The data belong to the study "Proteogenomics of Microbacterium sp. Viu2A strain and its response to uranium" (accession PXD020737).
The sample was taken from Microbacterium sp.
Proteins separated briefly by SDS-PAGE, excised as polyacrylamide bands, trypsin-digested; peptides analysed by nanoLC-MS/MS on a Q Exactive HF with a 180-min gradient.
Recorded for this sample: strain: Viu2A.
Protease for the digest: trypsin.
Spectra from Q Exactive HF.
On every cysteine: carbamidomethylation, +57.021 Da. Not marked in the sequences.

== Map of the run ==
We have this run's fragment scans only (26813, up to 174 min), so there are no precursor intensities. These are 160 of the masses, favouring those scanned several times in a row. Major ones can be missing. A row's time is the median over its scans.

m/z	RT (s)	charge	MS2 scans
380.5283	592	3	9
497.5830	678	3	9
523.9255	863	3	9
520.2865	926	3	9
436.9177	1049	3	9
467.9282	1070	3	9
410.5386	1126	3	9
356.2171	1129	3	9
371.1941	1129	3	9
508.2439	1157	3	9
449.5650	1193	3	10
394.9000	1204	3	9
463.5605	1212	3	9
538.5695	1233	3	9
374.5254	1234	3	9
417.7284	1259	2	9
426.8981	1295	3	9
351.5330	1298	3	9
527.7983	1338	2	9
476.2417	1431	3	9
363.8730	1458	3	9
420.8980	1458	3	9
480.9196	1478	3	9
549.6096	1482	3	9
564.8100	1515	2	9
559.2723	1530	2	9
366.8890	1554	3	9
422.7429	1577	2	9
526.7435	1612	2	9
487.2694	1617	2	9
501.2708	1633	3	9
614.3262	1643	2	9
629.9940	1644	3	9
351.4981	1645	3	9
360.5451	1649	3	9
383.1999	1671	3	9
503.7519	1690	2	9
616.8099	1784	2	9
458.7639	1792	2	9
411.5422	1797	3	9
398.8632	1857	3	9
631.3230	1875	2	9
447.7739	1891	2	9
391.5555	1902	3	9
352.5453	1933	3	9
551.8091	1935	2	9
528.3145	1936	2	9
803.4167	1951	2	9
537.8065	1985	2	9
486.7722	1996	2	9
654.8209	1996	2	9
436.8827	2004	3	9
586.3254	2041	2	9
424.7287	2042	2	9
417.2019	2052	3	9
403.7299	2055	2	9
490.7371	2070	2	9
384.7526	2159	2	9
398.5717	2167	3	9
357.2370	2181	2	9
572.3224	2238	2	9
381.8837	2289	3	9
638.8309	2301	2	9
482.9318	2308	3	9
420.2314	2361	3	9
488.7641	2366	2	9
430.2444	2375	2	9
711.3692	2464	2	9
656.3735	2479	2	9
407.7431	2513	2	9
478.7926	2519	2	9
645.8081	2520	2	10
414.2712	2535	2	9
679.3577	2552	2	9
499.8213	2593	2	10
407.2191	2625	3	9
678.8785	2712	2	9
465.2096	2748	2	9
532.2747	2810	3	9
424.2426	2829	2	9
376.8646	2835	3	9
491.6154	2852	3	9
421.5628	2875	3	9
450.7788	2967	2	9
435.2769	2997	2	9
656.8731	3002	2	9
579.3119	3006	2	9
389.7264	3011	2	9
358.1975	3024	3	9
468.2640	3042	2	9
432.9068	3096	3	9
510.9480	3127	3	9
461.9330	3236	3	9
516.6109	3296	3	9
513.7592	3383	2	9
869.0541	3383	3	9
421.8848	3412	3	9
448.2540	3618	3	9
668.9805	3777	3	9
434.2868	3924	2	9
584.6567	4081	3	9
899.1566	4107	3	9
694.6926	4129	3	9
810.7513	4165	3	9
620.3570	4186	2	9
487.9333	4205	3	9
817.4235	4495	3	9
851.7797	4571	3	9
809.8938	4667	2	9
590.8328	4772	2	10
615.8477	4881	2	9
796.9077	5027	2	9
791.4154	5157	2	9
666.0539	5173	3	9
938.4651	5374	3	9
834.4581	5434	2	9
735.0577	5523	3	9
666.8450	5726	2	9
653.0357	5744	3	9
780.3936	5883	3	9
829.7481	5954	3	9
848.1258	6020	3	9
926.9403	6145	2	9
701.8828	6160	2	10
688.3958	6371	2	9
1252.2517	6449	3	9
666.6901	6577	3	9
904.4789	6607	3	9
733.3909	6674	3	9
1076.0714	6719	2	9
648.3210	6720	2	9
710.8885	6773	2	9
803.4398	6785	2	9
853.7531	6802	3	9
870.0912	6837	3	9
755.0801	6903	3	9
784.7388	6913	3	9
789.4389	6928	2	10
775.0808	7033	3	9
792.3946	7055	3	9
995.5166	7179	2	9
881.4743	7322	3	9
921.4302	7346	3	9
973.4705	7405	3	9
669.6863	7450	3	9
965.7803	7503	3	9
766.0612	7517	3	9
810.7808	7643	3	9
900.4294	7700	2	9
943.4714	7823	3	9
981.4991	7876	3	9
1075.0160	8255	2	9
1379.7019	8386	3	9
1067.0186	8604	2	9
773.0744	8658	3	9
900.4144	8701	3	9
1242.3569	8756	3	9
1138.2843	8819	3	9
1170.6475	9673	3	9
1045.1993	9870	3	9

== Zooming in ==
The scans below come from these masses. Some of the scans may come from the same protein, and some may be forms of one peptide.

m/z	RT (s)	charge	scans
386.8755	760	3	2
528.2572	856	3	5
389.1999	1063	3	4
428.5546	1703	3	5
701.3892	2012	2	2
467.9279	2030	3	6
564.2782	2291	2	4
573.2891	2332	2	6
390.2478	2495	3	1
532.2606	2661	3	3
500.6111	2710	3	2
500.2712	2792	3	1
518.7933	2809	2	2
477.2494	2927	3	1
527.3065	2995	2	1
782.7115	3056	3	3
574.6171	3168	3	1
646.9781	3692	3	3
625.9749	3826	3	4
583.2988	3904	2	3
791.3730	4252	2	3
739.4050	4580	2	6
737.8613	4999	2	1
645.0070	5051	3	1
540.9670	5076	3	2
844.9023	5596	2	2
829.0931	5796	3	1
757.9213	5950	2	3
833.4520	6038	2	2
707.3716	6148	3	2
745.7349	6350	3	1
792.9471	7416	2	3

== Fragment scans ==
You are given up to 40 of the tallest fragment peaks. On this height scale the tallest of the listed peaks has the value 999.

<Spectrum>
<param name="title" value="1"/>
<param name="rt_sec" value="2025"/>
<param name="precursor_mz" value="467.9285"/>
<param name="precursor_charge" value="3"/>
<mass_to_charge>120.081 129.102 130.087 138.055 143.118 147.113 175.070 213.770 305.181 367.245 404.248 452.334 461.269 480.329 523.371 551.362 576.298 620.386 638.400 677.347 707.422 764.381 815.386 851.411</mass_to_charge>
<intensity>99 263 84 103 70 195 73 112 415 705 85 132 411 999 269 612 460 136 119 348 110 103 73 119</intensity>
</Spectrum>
Annotation: 147.113 = y1 +K | 305.181 = y3 +GT | 404.248 = y4 +V | 461.269 = y5 +G | 576.298 = y6 +D | 677.347 = y7 +T | 764.381 = y8 +S | 851.411 = y9 +S | 367.245 = b3 +RPL | 480.329 = b4 +L | 551.362 = b5 +A | 638.400 = b6 +S | 129.102 = y1-H2O | 130.087 = y1-NH3 | 620.386 = b6-H2O | 707.422 = b7-H2O | 452.334 = a4 | 523.371 = a5 | 175.070 = internal SS
Candidate sequences:
1. RPLLASSTDGVGTK - 99%

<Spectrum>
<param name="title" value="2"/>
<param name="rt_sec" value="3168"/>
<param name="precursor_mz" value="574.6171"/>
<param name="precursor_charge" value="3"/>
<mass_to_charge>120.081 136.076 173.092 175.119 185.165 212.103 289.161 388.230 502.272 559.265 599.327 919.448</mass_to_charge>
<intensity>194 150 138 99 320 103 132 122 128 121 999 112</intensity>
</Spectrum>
Annotation: 175.119 = y1 +R | 289.161 = y3 +GG | 388.230 = y4 +V | 502.272 = y5 +N | 599.327 = y6 +P | 559.265 = b5-H2O | 919.448 = b8-H2O | 173.092 = a2 | 212.103 = internal PN | 120.081 = F immonium | 136.076 = Y immonium
Candidate sequences:
1. EAGYRVFNADPNVGGR - 90%

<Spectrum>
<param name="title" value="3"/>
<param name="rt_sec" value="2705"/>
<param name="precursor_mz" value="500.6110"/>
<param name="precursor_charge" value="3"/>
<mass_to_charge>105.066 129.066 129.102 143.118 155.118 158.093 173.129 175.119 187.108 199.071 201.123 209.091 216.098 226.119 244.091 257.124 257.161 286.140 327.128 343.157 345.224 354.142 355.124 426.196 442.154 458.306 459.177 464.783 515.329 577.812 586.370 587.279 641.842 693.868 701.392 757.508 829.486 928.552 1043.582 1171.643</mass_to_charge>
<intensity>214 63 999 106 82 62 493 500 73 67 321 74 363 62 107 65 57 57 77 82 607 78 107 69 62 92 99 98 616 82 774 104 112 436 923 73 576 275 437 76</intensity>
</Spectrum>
Annotation: 175.119 = y1 +R | 345.224 = y3 +AV | 458.306 = y4 +I | 515.329 = y5 +G | 586.370 = y6 +A | 701.392 = y7 +D | 829.486 = y8 +K | 928.552 = y9 +V | 464.783 = y9^2 | 1043.582 = y10 +D | 1171.643 = y11 +Q | 693.868 = y13^2 +SQ | 201.123 = b2 +LS | 158.093 = y1-NH3 | 257.161 = y2-NH3 | 577.812 = y11-NH3^2 | 641.842 = y12-NH3^2 | 173.129 = a2 | 129.066 = internal AG | 216.098 = internal SQ | 244.091 = internal QD | 257.124 = internal QQ
Candidate sequences:
1. LSQQDVKDAGIAVR - 99%

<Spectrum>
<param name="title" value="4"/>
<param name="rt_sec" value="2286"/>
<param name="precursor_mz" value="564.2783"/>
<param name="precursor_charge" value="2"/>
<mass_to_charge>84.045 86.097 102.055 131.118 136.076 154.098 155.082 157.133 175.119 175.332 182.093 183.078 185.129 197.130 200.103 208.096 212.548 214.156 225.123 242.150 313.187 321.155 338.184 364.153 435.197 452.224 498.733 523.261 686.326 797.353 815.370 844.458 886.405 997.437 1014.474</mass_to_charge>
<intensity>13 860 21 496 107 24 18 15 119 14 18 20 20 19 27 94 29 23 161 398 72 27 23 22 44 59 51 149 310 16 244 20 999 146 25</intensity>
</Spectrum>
Annotation: 175.119 = y1 +R | 338.184 = y2 +Y | 452.224 = y3 +N | 523.261 = y4 +A | 686.326 = y5 +Y | 815.370 = y6 +E | 886.405 = y7 +A | 242.150 = b2 +LQ | 313.187 = b3 +A | 321.155 = y2-NH3 | 435.197 = y3-NH3 | 797.353 = y6-H2O | 997.437 = y8-NH3 | 498.733 = y8-H2O^2 | 225.123 = b2-NH3 | 214.156 = a2 | 200.103 = internal QA | 364.153 = internal AEY | 84.045 = E-H2O immonium | 86.097 = L/I immonium | 102.055 = E immonium | 136.076 = Y immonium
Candidate sequences:
1. LQAEYANYR - 99%

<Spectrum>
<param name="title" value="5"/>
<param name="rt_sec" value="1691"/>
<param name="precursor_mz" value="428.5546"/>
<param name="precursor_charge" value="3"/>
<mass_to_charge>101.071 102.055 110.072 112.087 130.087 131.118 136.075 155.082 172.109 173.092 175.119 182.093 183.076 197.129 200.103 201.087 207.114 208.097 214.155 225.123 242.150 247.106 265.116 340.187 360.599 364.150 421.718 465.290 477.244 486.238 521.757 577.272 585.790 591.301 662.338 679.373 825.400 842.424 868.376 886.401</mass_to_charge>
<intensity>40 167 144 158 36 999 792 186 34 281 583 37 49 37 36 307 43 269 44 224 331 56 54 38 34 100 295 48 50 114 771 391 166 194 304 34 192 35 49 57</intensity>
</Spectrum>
Against scan 4, this peptide measures about 156.10 Da heavier. Shared peaks include scan 4's b2 and y1. Moved by the same mass: that scan's y4 to 679.373 (y5 here), y5 to 842.424 (y6 here).
Annotation: 175.119 = y1 +R | 679.373 = y5 | 340.187 = y5^2 | 842.424 = y6 +Y | 421.718 = y6^2 | 486.238 = y7^2 +E | 521.757 = y8^2 +A | 585.790 = y9^2 +Q | 242.150 = b2 +LQ | 591.301 = y4-NH3 | 662.338 = y5-NH3 | 825.400 = y6-NH3 | 577.272 = y9-NH3^2 | 225.123 = b2-NH3 | 214.155 = a2 | 172.109 = internal QA-CO | 173.092 = internal AE-CO | 183.076 = internal AE-H2O | 200.103 = internal QA | 201.087 = internal AE | 364.150 = internal AEY | 101.071 = Q immonium | 102.055 = E immonium | 112.087 = R-NH3 immonium | 136.075 = Y immonium
Candidate sequences:
1. LQAEYANYRR - 99%

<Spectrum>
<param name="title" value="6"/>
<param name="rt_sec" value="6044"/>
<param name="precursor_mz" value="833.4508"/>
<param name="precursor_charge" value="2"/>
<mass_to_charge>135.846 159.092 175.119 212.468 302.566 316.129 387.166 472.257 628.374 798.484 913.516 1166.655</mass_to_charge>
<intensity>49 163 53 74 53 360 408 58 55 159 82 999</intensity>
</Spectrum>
Annotation: 175.119 = y1 +R | 628.374 = y6 | 798.484 = y8 +AV | 913.516 = y9 +D | 1166.655 = y12 +PGV | 316.129 = b2 +WE | 387.166 = b3 +A | 159.092 = W immonium
Candidate sequences:
1. WEALPGVDAVSPGVLR - 90%

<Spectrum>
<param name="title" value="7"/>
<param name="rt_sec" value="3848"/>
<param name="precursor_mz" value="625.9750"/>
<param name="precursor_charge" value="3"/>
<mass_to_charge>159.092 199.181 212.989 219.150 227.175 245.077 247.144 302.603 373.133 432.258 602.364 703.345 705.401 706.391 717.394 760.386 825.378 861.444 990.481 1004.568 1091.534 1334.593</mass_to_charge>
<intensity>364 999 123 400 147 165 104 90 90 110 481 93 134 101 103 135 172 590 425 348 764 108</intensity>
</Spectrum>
Annotation: 432.258 = y3 +REK | 602.364 = y5 +GI | 717.394 = y6 +D | 861.444 = y8 +GS | 990.481 = y9 +E | 1091.534 = y10 +T | 703.345 = y13^2 +AGW | 825.378 = y15^2 +DE | 227.175 = b2 +LL | 199.181 = a2 | 245.077 = internal DE | 159.092 = W immonium
Candidate sequences:
1. LLDEAGWTEGSDGIREK - 99%

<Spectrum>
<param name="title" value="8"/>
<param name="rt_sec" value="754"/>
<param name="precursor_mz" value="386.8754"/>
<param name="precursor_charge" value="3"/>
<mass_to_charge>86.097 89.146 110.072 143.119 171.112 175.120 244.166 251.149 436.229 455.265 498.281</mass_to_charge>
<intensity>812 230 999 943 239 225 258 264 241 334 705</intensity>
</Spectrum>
Annotation: 175.120 = y1 +R | 498.281 = y4 +SVH | 251.149 = b2 +HL | 436.229 = b4 +QG | 86.097 = L/I immonium | 110.072 = H immonium
Candidate sequences:
1. HLQGAGPSVHR - 90%

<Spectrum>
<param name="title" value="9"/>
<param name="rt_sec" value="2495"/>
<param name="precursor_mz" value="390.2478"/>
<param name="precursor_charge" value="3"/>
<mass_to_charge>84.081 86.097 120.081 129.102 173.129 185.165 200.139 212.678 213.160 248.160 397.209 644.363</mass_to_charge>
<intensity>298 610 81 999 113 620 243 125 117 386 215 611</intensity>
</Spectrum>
Annotation: 248.160 = y2 +TK | 644.363 = y6 | 213.160 = b2 +VL | 129.102 = y1-H2O | 185.165 = a2 | 200.139 = internal AK | 397.209 = internal PAID | 84.081 = K-NH3 immonium | 86.097 = L/I immonium
Candidate sequences:
1. VLLAKPAIDTK - 90%

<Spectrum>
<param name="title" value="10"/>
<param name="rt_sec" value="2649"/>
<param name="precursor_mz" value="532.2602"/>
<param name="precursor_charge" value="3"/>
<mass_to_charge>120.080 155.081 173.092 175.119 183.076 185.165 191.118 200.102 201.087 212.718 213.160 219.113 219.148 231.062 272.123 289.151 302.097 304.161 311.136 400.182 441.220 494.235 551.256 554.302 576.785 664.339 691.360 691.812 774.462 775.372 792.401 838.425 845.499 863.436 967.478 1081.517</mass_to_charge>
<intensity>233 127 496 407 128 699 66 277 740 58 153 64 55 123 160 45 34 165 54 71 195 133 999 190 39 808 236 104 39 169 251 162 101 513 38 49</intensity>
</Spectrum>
Annotation: 175.119 = y1 +R | 304.161 = y2 +E | 441.220 = y3 +H | 554.302 = y4 +L | 691.360 = y5 +H | 838.425 = y6 +F | 967.478 = y7 +E | 1081.517 = y8 +N | 576.785 = y9^2 +A | 691.812 = y11^2 +DD | 213.160 = b2 +LV | 185.165 = a2 | 302.097 = internal DDA | 120.080 = F immonium
Candidate sequences:
1. LVDDANEFHLHER - 99%
Another precursor seems to contribute: AEAQLGGFDR/2 at m/z 532.26, with 201.087 = b2 | 272.123 = b3 | 400.182 = b4 | 494.235 = y4 | 551.256 = y5 | 664.339 = y6 | 792.401 = y7 | 863.436 = y8

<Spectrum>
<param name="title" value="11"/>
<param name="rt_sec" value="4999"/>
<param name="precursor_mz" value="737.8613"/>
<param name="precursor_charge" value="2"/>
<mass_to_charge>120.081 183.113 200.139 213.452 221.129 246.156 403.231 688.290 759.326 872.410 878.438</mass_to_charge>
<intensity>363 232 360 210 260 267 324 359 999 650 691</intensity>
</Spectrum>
Annotation: 246.156 = y2 +AR | 688.290 = y6 | 759.326 = y7 +A | 872.410 = y8 +I | 200.139 = a2 | 120.081 = F immonium
Candidate sequences:
1. QVDFLIAPDDDAR - 90%

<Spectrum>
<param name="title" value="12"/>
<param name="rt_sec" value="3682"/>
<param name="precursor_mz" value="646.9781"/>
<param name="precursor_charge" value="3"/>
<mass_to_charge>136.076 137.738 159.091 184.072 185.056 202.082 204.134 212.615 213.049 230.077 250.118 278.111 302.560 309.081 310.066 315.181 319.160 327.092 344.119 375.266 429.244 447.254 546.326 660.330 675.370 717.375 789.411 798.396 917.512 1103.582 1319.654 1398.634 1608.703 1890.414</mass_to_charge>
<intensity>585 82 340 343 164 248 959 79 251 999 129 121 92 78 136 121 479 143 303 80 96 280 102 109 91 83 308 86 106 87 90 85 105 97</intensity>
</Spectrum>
Annotation: 204.134 = y2 +GK | 319.160 = y3 +D | 447.254 = y4 +K | 546.326 = y5 +V | 675.370 = y6 +E | 789.411 = y7 +N | 917.512 = y8 +K | 1103.582 = y9 +W | 1319.654 = y11 +SE | 660.330 = y11^2 | 798.396 = y13^2 +YL | 230.077 = b2 +ND | 344.119 = b3 +N | 429.244 = y4-H2O | 213.049 = b2-NH3 | 327.092 = b3-NH3 | 202.082 = a2 | 250.118 = internal NY-CO | 278.111 = internal NY | 315.181 = internal WK | 136.076 = Y immonium | 159.091 = W immonium
Candidate sequences:
1. NDNYLSEWKNEVKDGK - 99%

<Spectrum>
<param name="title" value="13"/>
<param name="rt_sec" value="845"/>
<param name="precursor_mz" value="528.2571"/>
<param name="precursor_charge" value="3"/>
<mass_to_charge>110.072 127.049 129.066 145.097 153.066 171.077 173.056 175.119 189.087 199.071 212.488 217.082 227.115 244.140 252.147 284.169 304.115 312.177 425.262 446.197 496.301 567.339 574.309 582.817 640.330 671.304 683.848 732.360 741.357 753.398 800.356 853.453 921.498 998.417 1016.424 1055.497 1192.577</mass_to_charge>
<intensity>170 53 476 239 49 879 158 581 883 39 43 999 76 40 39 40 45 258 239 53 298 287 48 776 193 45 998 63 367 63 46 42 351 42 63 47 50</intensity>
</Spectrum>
Annotation: 175.119 = y1 +R | 312.177 = y2 +H | 425.262 = y3 +I | 496.301 = y4 +A | 567.339 = y5 +A | 284.169 = y5^2 | 753.398 = y7 +GE | 921.498 = y9 +PA | 582.817 = y11^2 +SR | 640.330 = y12^2 +D | 683.848 = y13^2 +S | 741.357 = y14^2 +D | 217.082 = b2 +TD | 304.115 = b3 +S | 1016.424 = b10 | 574.309 = y11-NH3^2 | 732.360 = y14-H2O^2 | 199.071 = b2-H2O | 998.417 = b10-H2O | 189.087 = a2 | 129.066 = internal AG | 244.140 = internal SR | 446.197 = internal SDSR | 110.072 = H immonium
Candidate sequences:
1. TDSDSRPAGEAAIHR - 99%

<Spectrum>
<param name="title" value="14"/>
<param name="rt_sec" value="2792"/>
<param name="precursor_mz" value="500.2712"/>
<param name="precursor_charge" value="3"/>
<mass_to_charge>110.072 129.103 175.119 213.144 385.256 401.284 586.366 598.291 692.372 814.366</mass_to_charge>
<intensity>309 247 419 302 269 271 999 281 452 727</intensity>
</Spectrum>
Annotation: 175.119 = y1 +R | 401.284 = y3 +LI | 586.366 = y5 +GQ | 598.291 = b6 | 814.366 = b8 +SE
Candidate sequences:
1. TREPGGSEVGQLIR - 90%

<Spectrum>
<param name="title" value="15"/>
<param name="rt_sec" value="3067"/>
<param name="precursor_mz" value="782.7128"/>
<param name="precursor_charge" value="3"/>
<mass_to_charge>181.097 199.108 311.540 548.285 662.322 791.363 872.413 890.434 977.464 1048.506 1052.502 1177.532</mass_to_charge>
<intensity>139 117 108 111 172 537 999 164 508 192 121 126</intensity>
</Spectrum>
Annotation: 548.285 = y5 | 662.322 = y6 +N | 791.363 = y7 +E | 890.434 = y8 +V | 977.464 = y9 +S | 1048.506 = y10 +A | 1177.532 = y11 +E | 872.413 = b8 | 1052.502 = b10-H2O | 181.097 = internal PT-H2O | 199.108 = internal PT
Candidate sequences:
1. GERDTIAEPTVEASVENGTTNR - 90%

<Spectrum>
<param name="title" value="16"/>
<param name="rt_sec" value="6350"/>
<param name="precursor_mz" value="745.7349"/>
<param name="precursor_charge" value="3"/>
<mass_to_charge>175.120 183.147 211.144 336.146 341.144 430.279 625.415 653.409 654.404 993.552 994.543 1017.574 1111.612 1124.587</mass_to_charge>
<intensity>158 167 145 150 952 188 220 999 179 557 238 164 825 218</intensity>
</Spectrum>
Annotation: 175.120 = y1 +R | 430.279 = y4 +AAI | 1111.612 = y10 | 653.409 = b7 | 993.552 = b10 +PQD | 1124.587 = b11 +M | 625.415 = a7 | 211.144 = internal LP | 341.144 = internal PQD
Candidate sequences:
1. RGGLGVLPQDMPLQDLDAAIR - 90%

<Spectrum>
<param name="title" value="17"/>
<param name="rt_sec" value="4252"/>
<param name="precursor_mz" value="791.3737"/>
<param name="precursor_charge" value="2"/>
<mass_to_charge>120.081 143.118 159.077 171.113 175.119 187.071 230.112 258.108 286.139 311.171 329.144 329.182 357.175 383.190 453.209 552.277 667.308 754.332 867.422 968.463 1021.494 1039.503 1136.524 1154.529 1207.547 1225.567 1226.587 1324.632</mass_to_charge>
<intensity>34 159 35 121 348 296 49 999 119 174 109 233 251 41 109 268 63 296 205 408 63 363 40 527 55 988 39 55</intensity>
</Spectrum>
Annotation: 175.119 = y1 +R | 453.209 = y3 +YD | 552.277 = y4 +V | 667.308 = y5 +D | 754.332 = y6 +S | 867.422 = y7 +L | 968.463 = y8 +T | 1039.503 = y9 +A | 1154.529 = y10 +D | 1225.567 = y11 +A | 1324.632 = y12 +V | 187.071 = b2 +AD | 258.108 = b3 +A | 357.175 = b4 +V | 1021.494 = y9-H2O | 1136.524 = y10-H2O | 1207.547 = y11-H2O | 159.077 = a2 | 230.112 = a3 | 329.182 = a4 | 143.118 = internal AV-CO | 171.113 = internal AV | 286.139 = internal DAV
Candidate sequences:
1. ADAVADATLSDVYDR - 99%

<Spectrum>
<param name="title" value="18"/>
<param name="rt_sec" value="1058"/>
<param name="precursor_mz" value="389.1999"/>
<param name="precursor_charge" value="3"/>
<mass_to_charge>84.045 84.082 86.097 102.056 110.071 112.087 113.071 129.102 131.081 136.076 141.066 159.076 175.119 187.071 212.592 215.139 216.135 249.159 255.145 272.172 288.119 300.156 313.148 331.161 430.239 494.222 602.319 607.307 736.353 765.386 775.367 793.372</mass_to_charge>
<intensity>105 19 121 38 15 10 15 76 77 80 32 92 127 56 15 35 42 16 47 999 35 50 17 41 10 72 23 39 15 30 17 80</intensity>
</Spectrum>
Annotation: 175.119 = y1 +R | 272.172 = y2 +P | 602.319 = y5 +SKD | 765.386 = y6 +Y | 159.076 = b2 +TG | 288.119 = b3 +E | 255.145 = y2-NH3 | 141.066 = b2-H2O | 131.081 = a2 | 187.071 = internal GE | 216.135 = internal SK | 300.156 = internal GEI | 313.148 = internal SKD-H2O | 331.161 = internal SKD | 494.222 = internal YSKD | 84.045 = E-H2O immonium | 84.082 = K-NH3 immonium | 86.097 = L/I immonium | 102.056 = E immonium | 112.087 = R-NH3 immonium | 136.076 = Y immonium
Candidate sequences:
1. TGEIYSKDPR - 99%

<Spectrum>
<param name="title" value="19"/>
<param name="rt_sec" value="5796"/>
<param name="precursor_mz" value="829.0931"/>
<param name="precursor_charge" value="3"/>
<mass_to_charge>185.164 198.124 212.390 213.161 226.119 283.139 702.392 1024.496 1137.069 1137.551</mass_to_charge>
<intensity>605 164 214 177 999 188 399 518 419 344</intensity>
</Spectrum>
Annotation: 702.392 = y6 | 1024.496 = y18^2 | 1137.069 = y20^2 +PQ | 213.161 = b2 +VL | 185.164 = a2 | 198.124 = internal PQ-CO | 226.119 = internal PQ | 283.139 = internal PQG
Candidate sequences:
1. VLPQGTWAEVDRGTWSPSPVFR - 60%

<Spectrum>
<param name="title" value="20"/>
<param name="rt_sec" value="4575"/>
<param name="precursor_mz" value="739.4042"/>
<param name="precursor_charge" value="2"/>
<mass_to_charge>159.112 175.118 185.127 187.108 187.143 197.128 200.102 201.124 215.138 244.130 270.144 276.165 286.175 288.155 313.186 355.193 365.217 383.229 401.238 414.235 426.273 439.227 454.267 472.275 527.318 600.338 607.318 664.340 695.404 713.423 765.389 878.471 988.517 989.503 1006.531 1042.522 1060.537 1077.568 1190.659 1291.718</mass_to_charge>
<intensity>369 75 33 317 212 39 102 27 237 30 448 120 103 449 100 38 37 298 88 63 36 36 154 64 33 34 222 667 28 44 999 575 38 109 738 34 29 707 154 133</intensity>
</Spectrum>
Annotation: 175.118 = y1 +R | 276.165 = y2 +T | 439.227 = y3 +Y | 607.318 = y5 +PA | 664.340 = y6 +G | 765.389 = y7 +T | 878.471 = y8 +L | 1006.531 = y9 +Q | 1077.568 = y10 +A | 1190.659 = y11 +L | 187.108 = b2 +SV | 288.155 = b3 +T | 401.238 = b4 +L | 472.275 = b5 +A | 600.338 = b6 +Q | 713.423 = b7 +L | 988.517 = y9-H2O | 989.503 = y9-NH3 | 1060.537 = y10-NH3 | 270.144 = b3-H2O | 383.229 = b4-H2O | 454.267 = b5-H2O | 695.404 = b7-H2O | 159.112 = a2 | 185.127 = internal LA | 187.143 = internal TL-CO | 197.128 = internal TL-H2O | 200.102 = internal AQ | 201.124 = internal VT | 215.138 = internal TL | 286.175 = internal TLA | 313.186 = internal LAQ | 414.235 = internal TLAQ | 426.273 = internal LAQL
Candidate sequences:
1. SVTLAQLTGPAYTR - 99%

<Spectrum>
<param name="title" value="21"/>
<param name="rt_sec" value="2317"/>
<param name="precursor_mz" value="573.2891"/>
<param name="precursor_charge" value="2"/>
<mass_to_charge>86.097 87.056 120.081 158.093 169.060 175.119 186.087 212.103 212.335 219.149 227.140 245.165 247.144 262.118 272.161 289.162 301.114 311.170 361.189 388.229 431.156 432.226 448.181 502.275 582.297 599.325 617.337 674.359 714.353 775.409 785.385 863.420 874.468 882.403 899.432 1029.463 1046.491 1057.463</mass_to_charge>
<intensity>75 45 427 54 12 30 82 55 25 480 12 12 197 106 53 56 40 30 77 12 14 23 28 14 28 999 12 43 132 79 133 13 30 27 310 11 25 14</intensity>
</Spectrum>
Compared with scan 2, this peptide measures about 576.27 Da lighter. Recurring here: that scan's y1, y3, y4, y5 and y6.
Annotation: 175.119 = y1 +R | 289.162 = y3 +GG | 388.229 = y4 +V | 502.275 = y5 +N | 599.325 = y6 +P | 714.353 = y7 +D | 785.385 = y8 +A | 899.432 = y9 +N | 1046.491 = y10 +F | 247.144 = b2 +VF | 361.189 = b3 +N | 432.226 = b4 +A | 158.093 = y1-NH3 | 582.297 = y6-NH3 | 882.403 = y9-NH3 | 1029.463 = y10-NH3 | 219.149 = a2 | 186.087 = internal NA | 212.103 = internal PN | 262.118 = internal FN | 301.114 = internal NAD | 311.170 = internal PNV | 448.181 = internal FNAD | 87.056 = N immonium | 120.081 = F immonium
Candidate sequences:
1. VFNADPNVGGR - 99%

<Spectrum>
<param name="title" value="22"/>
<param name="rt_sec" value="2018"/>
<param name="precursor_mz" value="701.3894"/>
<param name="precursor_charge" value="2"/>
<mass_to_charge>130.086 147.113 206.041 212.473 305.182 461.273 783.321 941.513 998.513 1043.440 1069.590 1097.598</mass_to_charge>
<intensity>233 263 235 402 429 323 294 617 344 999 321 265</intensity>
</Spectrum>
Same neutral mass as scan 1, at another charge and at about the same time. Shared peaks include scan 1's y1, y3 and y5.
Annotation: 147.113 = y1 +K | 305.182 = y3 +GT | 461.273 = y5 +GV | 941.513 = b9 | 998.513 = b10 +G | 1097.598 = b11 +V | 130.086 = y1-NH3
Candidate sequences:
1. RPLLASSTDGVGTK - 90%

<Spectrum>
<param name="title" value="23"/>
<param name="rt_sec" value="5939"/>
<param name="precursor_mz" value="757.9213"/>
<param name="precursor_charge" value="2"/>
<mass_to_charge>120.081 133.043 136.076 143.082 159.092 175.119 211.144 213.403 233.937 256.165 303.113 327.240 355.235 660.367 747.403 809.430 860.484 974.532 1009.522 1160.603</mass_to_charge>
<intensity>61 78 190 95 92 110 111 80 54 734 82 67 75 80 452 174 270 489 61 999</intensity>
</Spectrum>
Annotation: 175.119 = y1 +R | 660.367 = y6 | 747.403 = y7 +S | 860.484 = y8 +L | 974.532 = y9 +N | 1160.603 = y10 +W | 143.082 = b2 +AA | 256.165 = b3 +L | 355.235 = b4 +V | 327.240 = a4 | 159.092 = W immonium
Candidate sequences:
1. AALVWNLSTAELAR - 85%
2. AALVWNISTAELAR - 15%
I/L variants: identical fragment masses.

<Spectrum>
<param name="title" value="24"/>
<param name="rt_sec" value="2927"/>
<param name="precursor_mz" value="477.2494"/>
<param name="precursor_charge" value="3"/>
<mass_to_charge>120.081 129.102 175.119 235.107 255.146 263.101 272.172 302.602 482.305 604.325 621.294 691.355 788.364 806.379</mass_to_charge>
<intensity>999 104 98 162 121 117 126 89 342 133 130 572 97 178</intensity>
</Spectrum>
Annotation: 175.119 = y1 +R | 272.172 = y2 +P | 482.305 = y4 +PL | 621.294 = b5 | 255.146 = y2-NH3
Candidate sequences:
1. KYDVDPETPLPR - 90%

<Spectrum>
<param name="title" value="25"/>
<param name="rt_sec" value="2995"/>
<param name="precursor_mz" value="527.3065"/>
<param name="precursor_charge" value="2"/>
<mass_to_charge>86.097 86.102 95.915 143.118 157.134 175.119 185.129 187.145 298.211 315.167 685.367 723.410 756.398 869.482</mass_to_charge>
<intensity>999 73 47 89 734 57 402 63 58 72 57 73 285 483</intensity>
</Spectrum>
Annotation: 315.167 = y4 | 685.367 = y7 +DRV | 756.398 = y8 +A | 869.482 = y9 +L | 185.129 = b2 +AI | 298.211 = b3 +L | 157.134 = a2 | 86.097 = L/I immonium
Candidate sequences:
1. AILADRVPAAG - 90%

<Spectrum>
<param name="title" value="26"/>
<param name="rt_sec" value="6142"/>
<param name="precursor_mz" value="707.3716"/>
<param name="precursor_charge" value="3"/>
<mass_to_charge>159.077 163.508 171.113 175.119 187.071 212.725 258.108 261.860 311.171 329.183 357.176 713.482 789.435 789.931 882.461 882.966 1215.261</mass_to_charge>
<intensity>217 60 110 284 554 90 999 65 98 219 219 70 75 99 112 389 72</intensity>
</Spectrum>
Relative to scan 17, this peptide measures about 538.36 Da heavier. Recurring here: that scan's b2, b3, b4 and y1.
Annotation: 175.119 = y1 +R | 713.482 = y6 | 789.435 = y14^2 | 882.461 = y16^2 +AD | 187.071 = b2 +AD | 258.108 = b3 +A | 357.176 = b4 +V | 159.077 = a2 | 329.183 = a4 | 171.113 = internal AV | 789.931 = y14^2 M+1
Candidate sequences:
1. ADAVADATLSDVYDRVGLLR - 90%

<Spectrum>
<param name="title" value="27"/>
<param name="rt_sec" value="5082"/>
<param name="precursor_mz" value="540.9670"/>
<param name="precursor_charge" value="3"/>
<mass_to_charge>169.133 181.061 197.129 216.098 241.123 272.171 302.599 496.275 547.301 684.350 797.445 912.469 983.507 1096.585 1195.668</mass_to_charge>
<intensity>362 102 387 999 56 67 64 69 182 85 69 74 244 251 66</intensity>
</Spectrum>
Annotation: 272.171 = y2 +PR | 547.301 = y4 +FQ | 684.350 = y5 +H | 797.445 = y6 +I | 912.469 = y7 +D | 983.507 = y8 +A | 1096.585 = y9 +I | 1195.668 = y10 +V | 216.098 = b2 +SQ | 169.133 = internal PV-CO | 197.129 = internal PV | 496.275 = internal PVIAD
Candidate sequences:
1. SQIPVIADIHFQPR - 99%

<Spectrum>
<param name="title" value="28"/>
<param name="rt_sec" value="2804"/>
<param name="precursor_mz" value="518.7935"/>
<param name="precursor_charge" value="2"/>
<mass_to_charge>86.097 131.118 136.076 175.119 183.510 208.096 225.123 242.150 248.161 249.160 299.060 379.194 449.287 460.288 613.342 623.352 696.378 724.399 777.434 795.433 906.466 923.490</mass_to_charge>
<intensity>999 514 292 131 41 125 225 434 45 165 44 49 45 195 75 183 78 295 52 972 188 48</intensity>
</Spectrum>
Annotation: 175.119 = y1 +R | 460.288 = y4 +ALT | 623.352 = y5 +Y | 724.399 = y6 +T | 795.433 = y7 +A | 923.490 = y8 +Q | 242.150 = b2 +LQ | 906.466 = y8-NH3 | 225.123 = b2-NH3 | 86.097 = L/I immonium | 136.076 = Y immonium
Candidate sequences:
1. LQATYALTR - 99%

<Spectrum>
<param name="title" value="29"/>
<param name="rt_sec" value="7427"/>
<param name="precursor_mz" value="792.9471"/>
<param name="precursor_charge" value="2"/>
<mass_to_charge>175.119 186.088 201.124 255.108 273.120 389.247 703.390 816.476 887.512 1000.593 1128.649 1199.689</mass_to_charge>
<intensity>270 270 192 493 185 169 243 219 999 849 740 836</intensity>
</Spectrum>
Annotation: 175.119 = y1 +R | 389.247 = y3 +TL | 703.390 = y5 +QW | 816.476 = y6 +L | 887.512 = y7 +A | 1000.593 = y8 +L | 1128.649 = y9 +Q | 1199.689 = y10 +A | 186.088 = b2 +GQ | 273.120 = b3 +S | 255.108 = b3-H2O | 201.124 = internal SL
Candidate sequences:
1. GQSLAQLALQWTLR - 99%

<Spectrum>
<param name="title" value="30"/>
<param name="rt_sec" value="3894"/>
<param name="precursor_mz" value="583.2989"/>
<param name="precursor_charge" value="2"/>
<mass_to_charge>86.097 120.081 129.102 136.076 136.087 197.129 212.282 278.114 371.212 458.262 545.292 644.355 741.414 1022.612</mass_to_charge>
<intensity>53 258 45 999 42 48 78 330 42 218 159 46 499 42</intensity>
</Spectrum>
Annotation: 458.262 = y4 | 545.292 = y5 +S | 644.355 = y6 +V | 741.414 = y7 +P | 371.212 = y7^2 | 278.114 = b3 +GGY | 129.102 = y1-H2O | 197.129 = internal PV | 120.081 = F immonium | 136.076 = Y immonium
Candidate sequences:
1. GGYFPVSPVDK - 99%

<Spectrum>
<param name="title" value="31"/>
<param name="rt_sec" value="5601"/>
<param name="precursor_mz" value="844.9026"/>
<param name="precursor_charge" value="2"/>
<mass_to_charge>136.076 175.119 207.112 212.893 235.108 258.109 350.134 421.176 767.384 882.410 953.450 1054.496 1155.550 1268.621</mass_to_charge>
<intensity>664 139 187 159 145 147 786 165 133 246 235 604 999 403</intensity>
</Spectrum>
Annotation: 175.119 = y1 +R | 767.384 = y6 | 882.410 = y7 +D | 953.450 = y8 +A | 1054.496 = y9 +T | 1155.550 = y10 +T | 1268.621 = y11 +L | 235.108 = b2 +YA | 350.134 = b3 +D | 421.176 = b4 +A | 207.112 = a2 | 258.109 = internal ADA | 136.076 = Y immonium
Candidate sequences:
1. YADALTTADNVMTFR - 99%

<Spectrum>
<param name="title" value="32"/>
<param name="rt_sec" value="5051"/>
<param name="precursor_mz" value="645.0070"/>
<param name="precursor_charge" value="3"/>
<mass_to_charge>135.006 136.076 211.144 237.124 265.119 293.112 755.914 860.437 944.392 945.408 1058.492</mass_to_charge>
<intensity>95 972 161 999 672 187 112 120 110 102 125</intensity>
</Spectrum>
Annotation: 860.437 = y7 | 755.914 = y13^2 | 265.119 = b2 +TY | 237.124 = a2 | 211.144 = internal PL | 136.076 = Y immonium
Candidate sequences:
1. TYGTPLLVLDEDEVRGR - 60%

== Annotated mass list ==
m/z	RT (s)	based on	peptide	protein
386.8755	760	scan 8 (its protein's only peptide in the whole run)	HLQGAGPSVHR	Alpha/beta hydrolase (A0AAD3X264) (rests on one peptide)
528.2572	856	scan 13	TDSDSRPAGEAAIHR	FHA domain-containing protein (A0ACD4B9E2)
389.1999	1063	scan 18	TGEIYSKDPR	glnA
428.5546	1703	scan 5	LQAEYANYRR	grpE
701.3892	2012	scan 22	RPLLASSTDGVGTK	purM
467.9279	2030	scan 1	RPLLASSTDGVGTK	purM
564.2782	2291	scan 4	LQAEYANYR	grpE
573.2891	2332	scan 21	VFNADPNVGGR	pgi
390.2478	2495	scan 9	VLLAKPAIDTK	Thymidine kinase (A0AAD3ZZB1)
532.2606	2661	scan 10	LVDDANEFHLHER	pgi
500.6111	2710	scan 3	LSQQDVKDAGIAVR	Serine hydroxymethyltransferase (A0ACD4B882)
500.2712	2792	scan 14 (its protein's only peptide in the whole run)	TREPGGSEVGQLIR	tmk (rests on one peptide)
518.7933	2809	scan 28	LQATYALTR	Nucleoside phosphorylase (A0AAD3X2L2)
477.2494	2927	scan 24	KYDVDPETPLPR	CYTH domain-containing protein (A0ACD4BA44)
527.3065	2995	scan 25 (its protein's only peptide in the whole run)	AILADRVPAAG	SAM-dependent methyltransferase (A0AAD3X1M5) (rests on one peptide)
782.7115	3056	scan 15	GERDTIAEPTVEASVENGTTNR	Xaa-Pro aminopeptidase (A0AAD3ZZT5)
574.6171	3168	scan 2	EAGYRVFNADPNVGGR	pgi
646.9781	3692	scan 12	NDNYLSEWKNEVKDGK	ABC transporter family substrate-binding protein (A0AAD4A024)
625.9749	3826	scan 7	LLDEAGWTEGSDGIREK	ABC transporter family substrate-binding protein (A0AAD4A024)
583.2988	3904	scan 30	GGYFPVSPVDK	glnA
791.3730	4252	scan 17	ADAVADATLSDVYDR	trpS
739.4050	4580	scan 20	SVTLAQLTGPAYTR	Beta-ketoacyl-[acyl-carrier-protein] synthase III (A0A4Y4B9M6)
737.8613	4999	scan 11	QVDFLIAPDDDAR	Thymidine kinase (A0AAD3ZZB1)
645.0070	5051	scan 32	TYGTPLLVLDEDEVRGR (uncertain)	lysA, if the peptide is right
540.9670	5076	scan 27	SQIPVIADIHFQPR	ispG
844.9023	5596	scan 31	YADALTTADNVMTFR	glnA
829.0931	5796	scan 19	VLPQGTWAEVDRGTWSPSPVFR (uncertain)	purM, if the peptide is right
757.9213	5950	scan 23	AALVWNLSTAELAR	Ribose-5-phosphate isomerase (A0ACD4B1J0)
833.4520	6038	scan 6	WEALPGVDAVSPGVLR	CYTH domain-containing protein (A0ACD4BA44)
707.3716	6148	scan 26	ADAVADATLSDVYDRVGLLR	trpS
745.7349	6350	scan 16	RGGLGVLPQDMPLQDLDAAIR	guaB1
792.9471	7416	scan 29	GQSLAQLALQWTLR	mgrA

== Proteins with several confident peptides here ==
- Scans 2, 10 and 21: 3 peptides of Glucose-6-phosphate isomerase (pgi, A0A4Y4BCR0, Microbacterium maritypicum). These scans cover residues 179-194 and 308-320 of its 535 residues.
- Scans 4 and 5: 2 peptides of Protein GrpE (grpE, A0AAJ5VAQ6, Microbacterium maritypicum). These scans cover residues 91-100 of its 217 residues.
- Scans 6 and 24: 2 peptides of CYTH domain-containing protein (NMQ05_07030, A0ACD4BA44, Microbacterium maritypicum). These scans cover residues 13-40 of its 204 residues.
- Scans 7 and 12: 2 peptides of ABC transporter family substrate-binding protein (F6W70_09620, A0AAD4A024, Microbacterium maritypicum). These scans cover residues 106-121 and 384-400 of its 569 residues.
- Scans 9 and 11: 2 peptides of Thymidine kinase (F6W70_03535, A0AAD3ZZB1, Microbacterium maritypicum). These scans cover residues 33-43 and 57-69 of its 217 residues.
- Scans 17 and 26: 2 peptides of Tryptophan--tRNA ligase (trpS, A0AAJ5VDB3, Microbacterium maritypicum). These scans cover residues 313-332 of its 334 residues.
- Scans 18 and 30: 2 peptides of Type I glutamate--ammonia ligase (glnA, A0ACD4BAB0, Microbacterium maritypicum). These scans cover residues 99-108 and 180-190 of its 474 residues.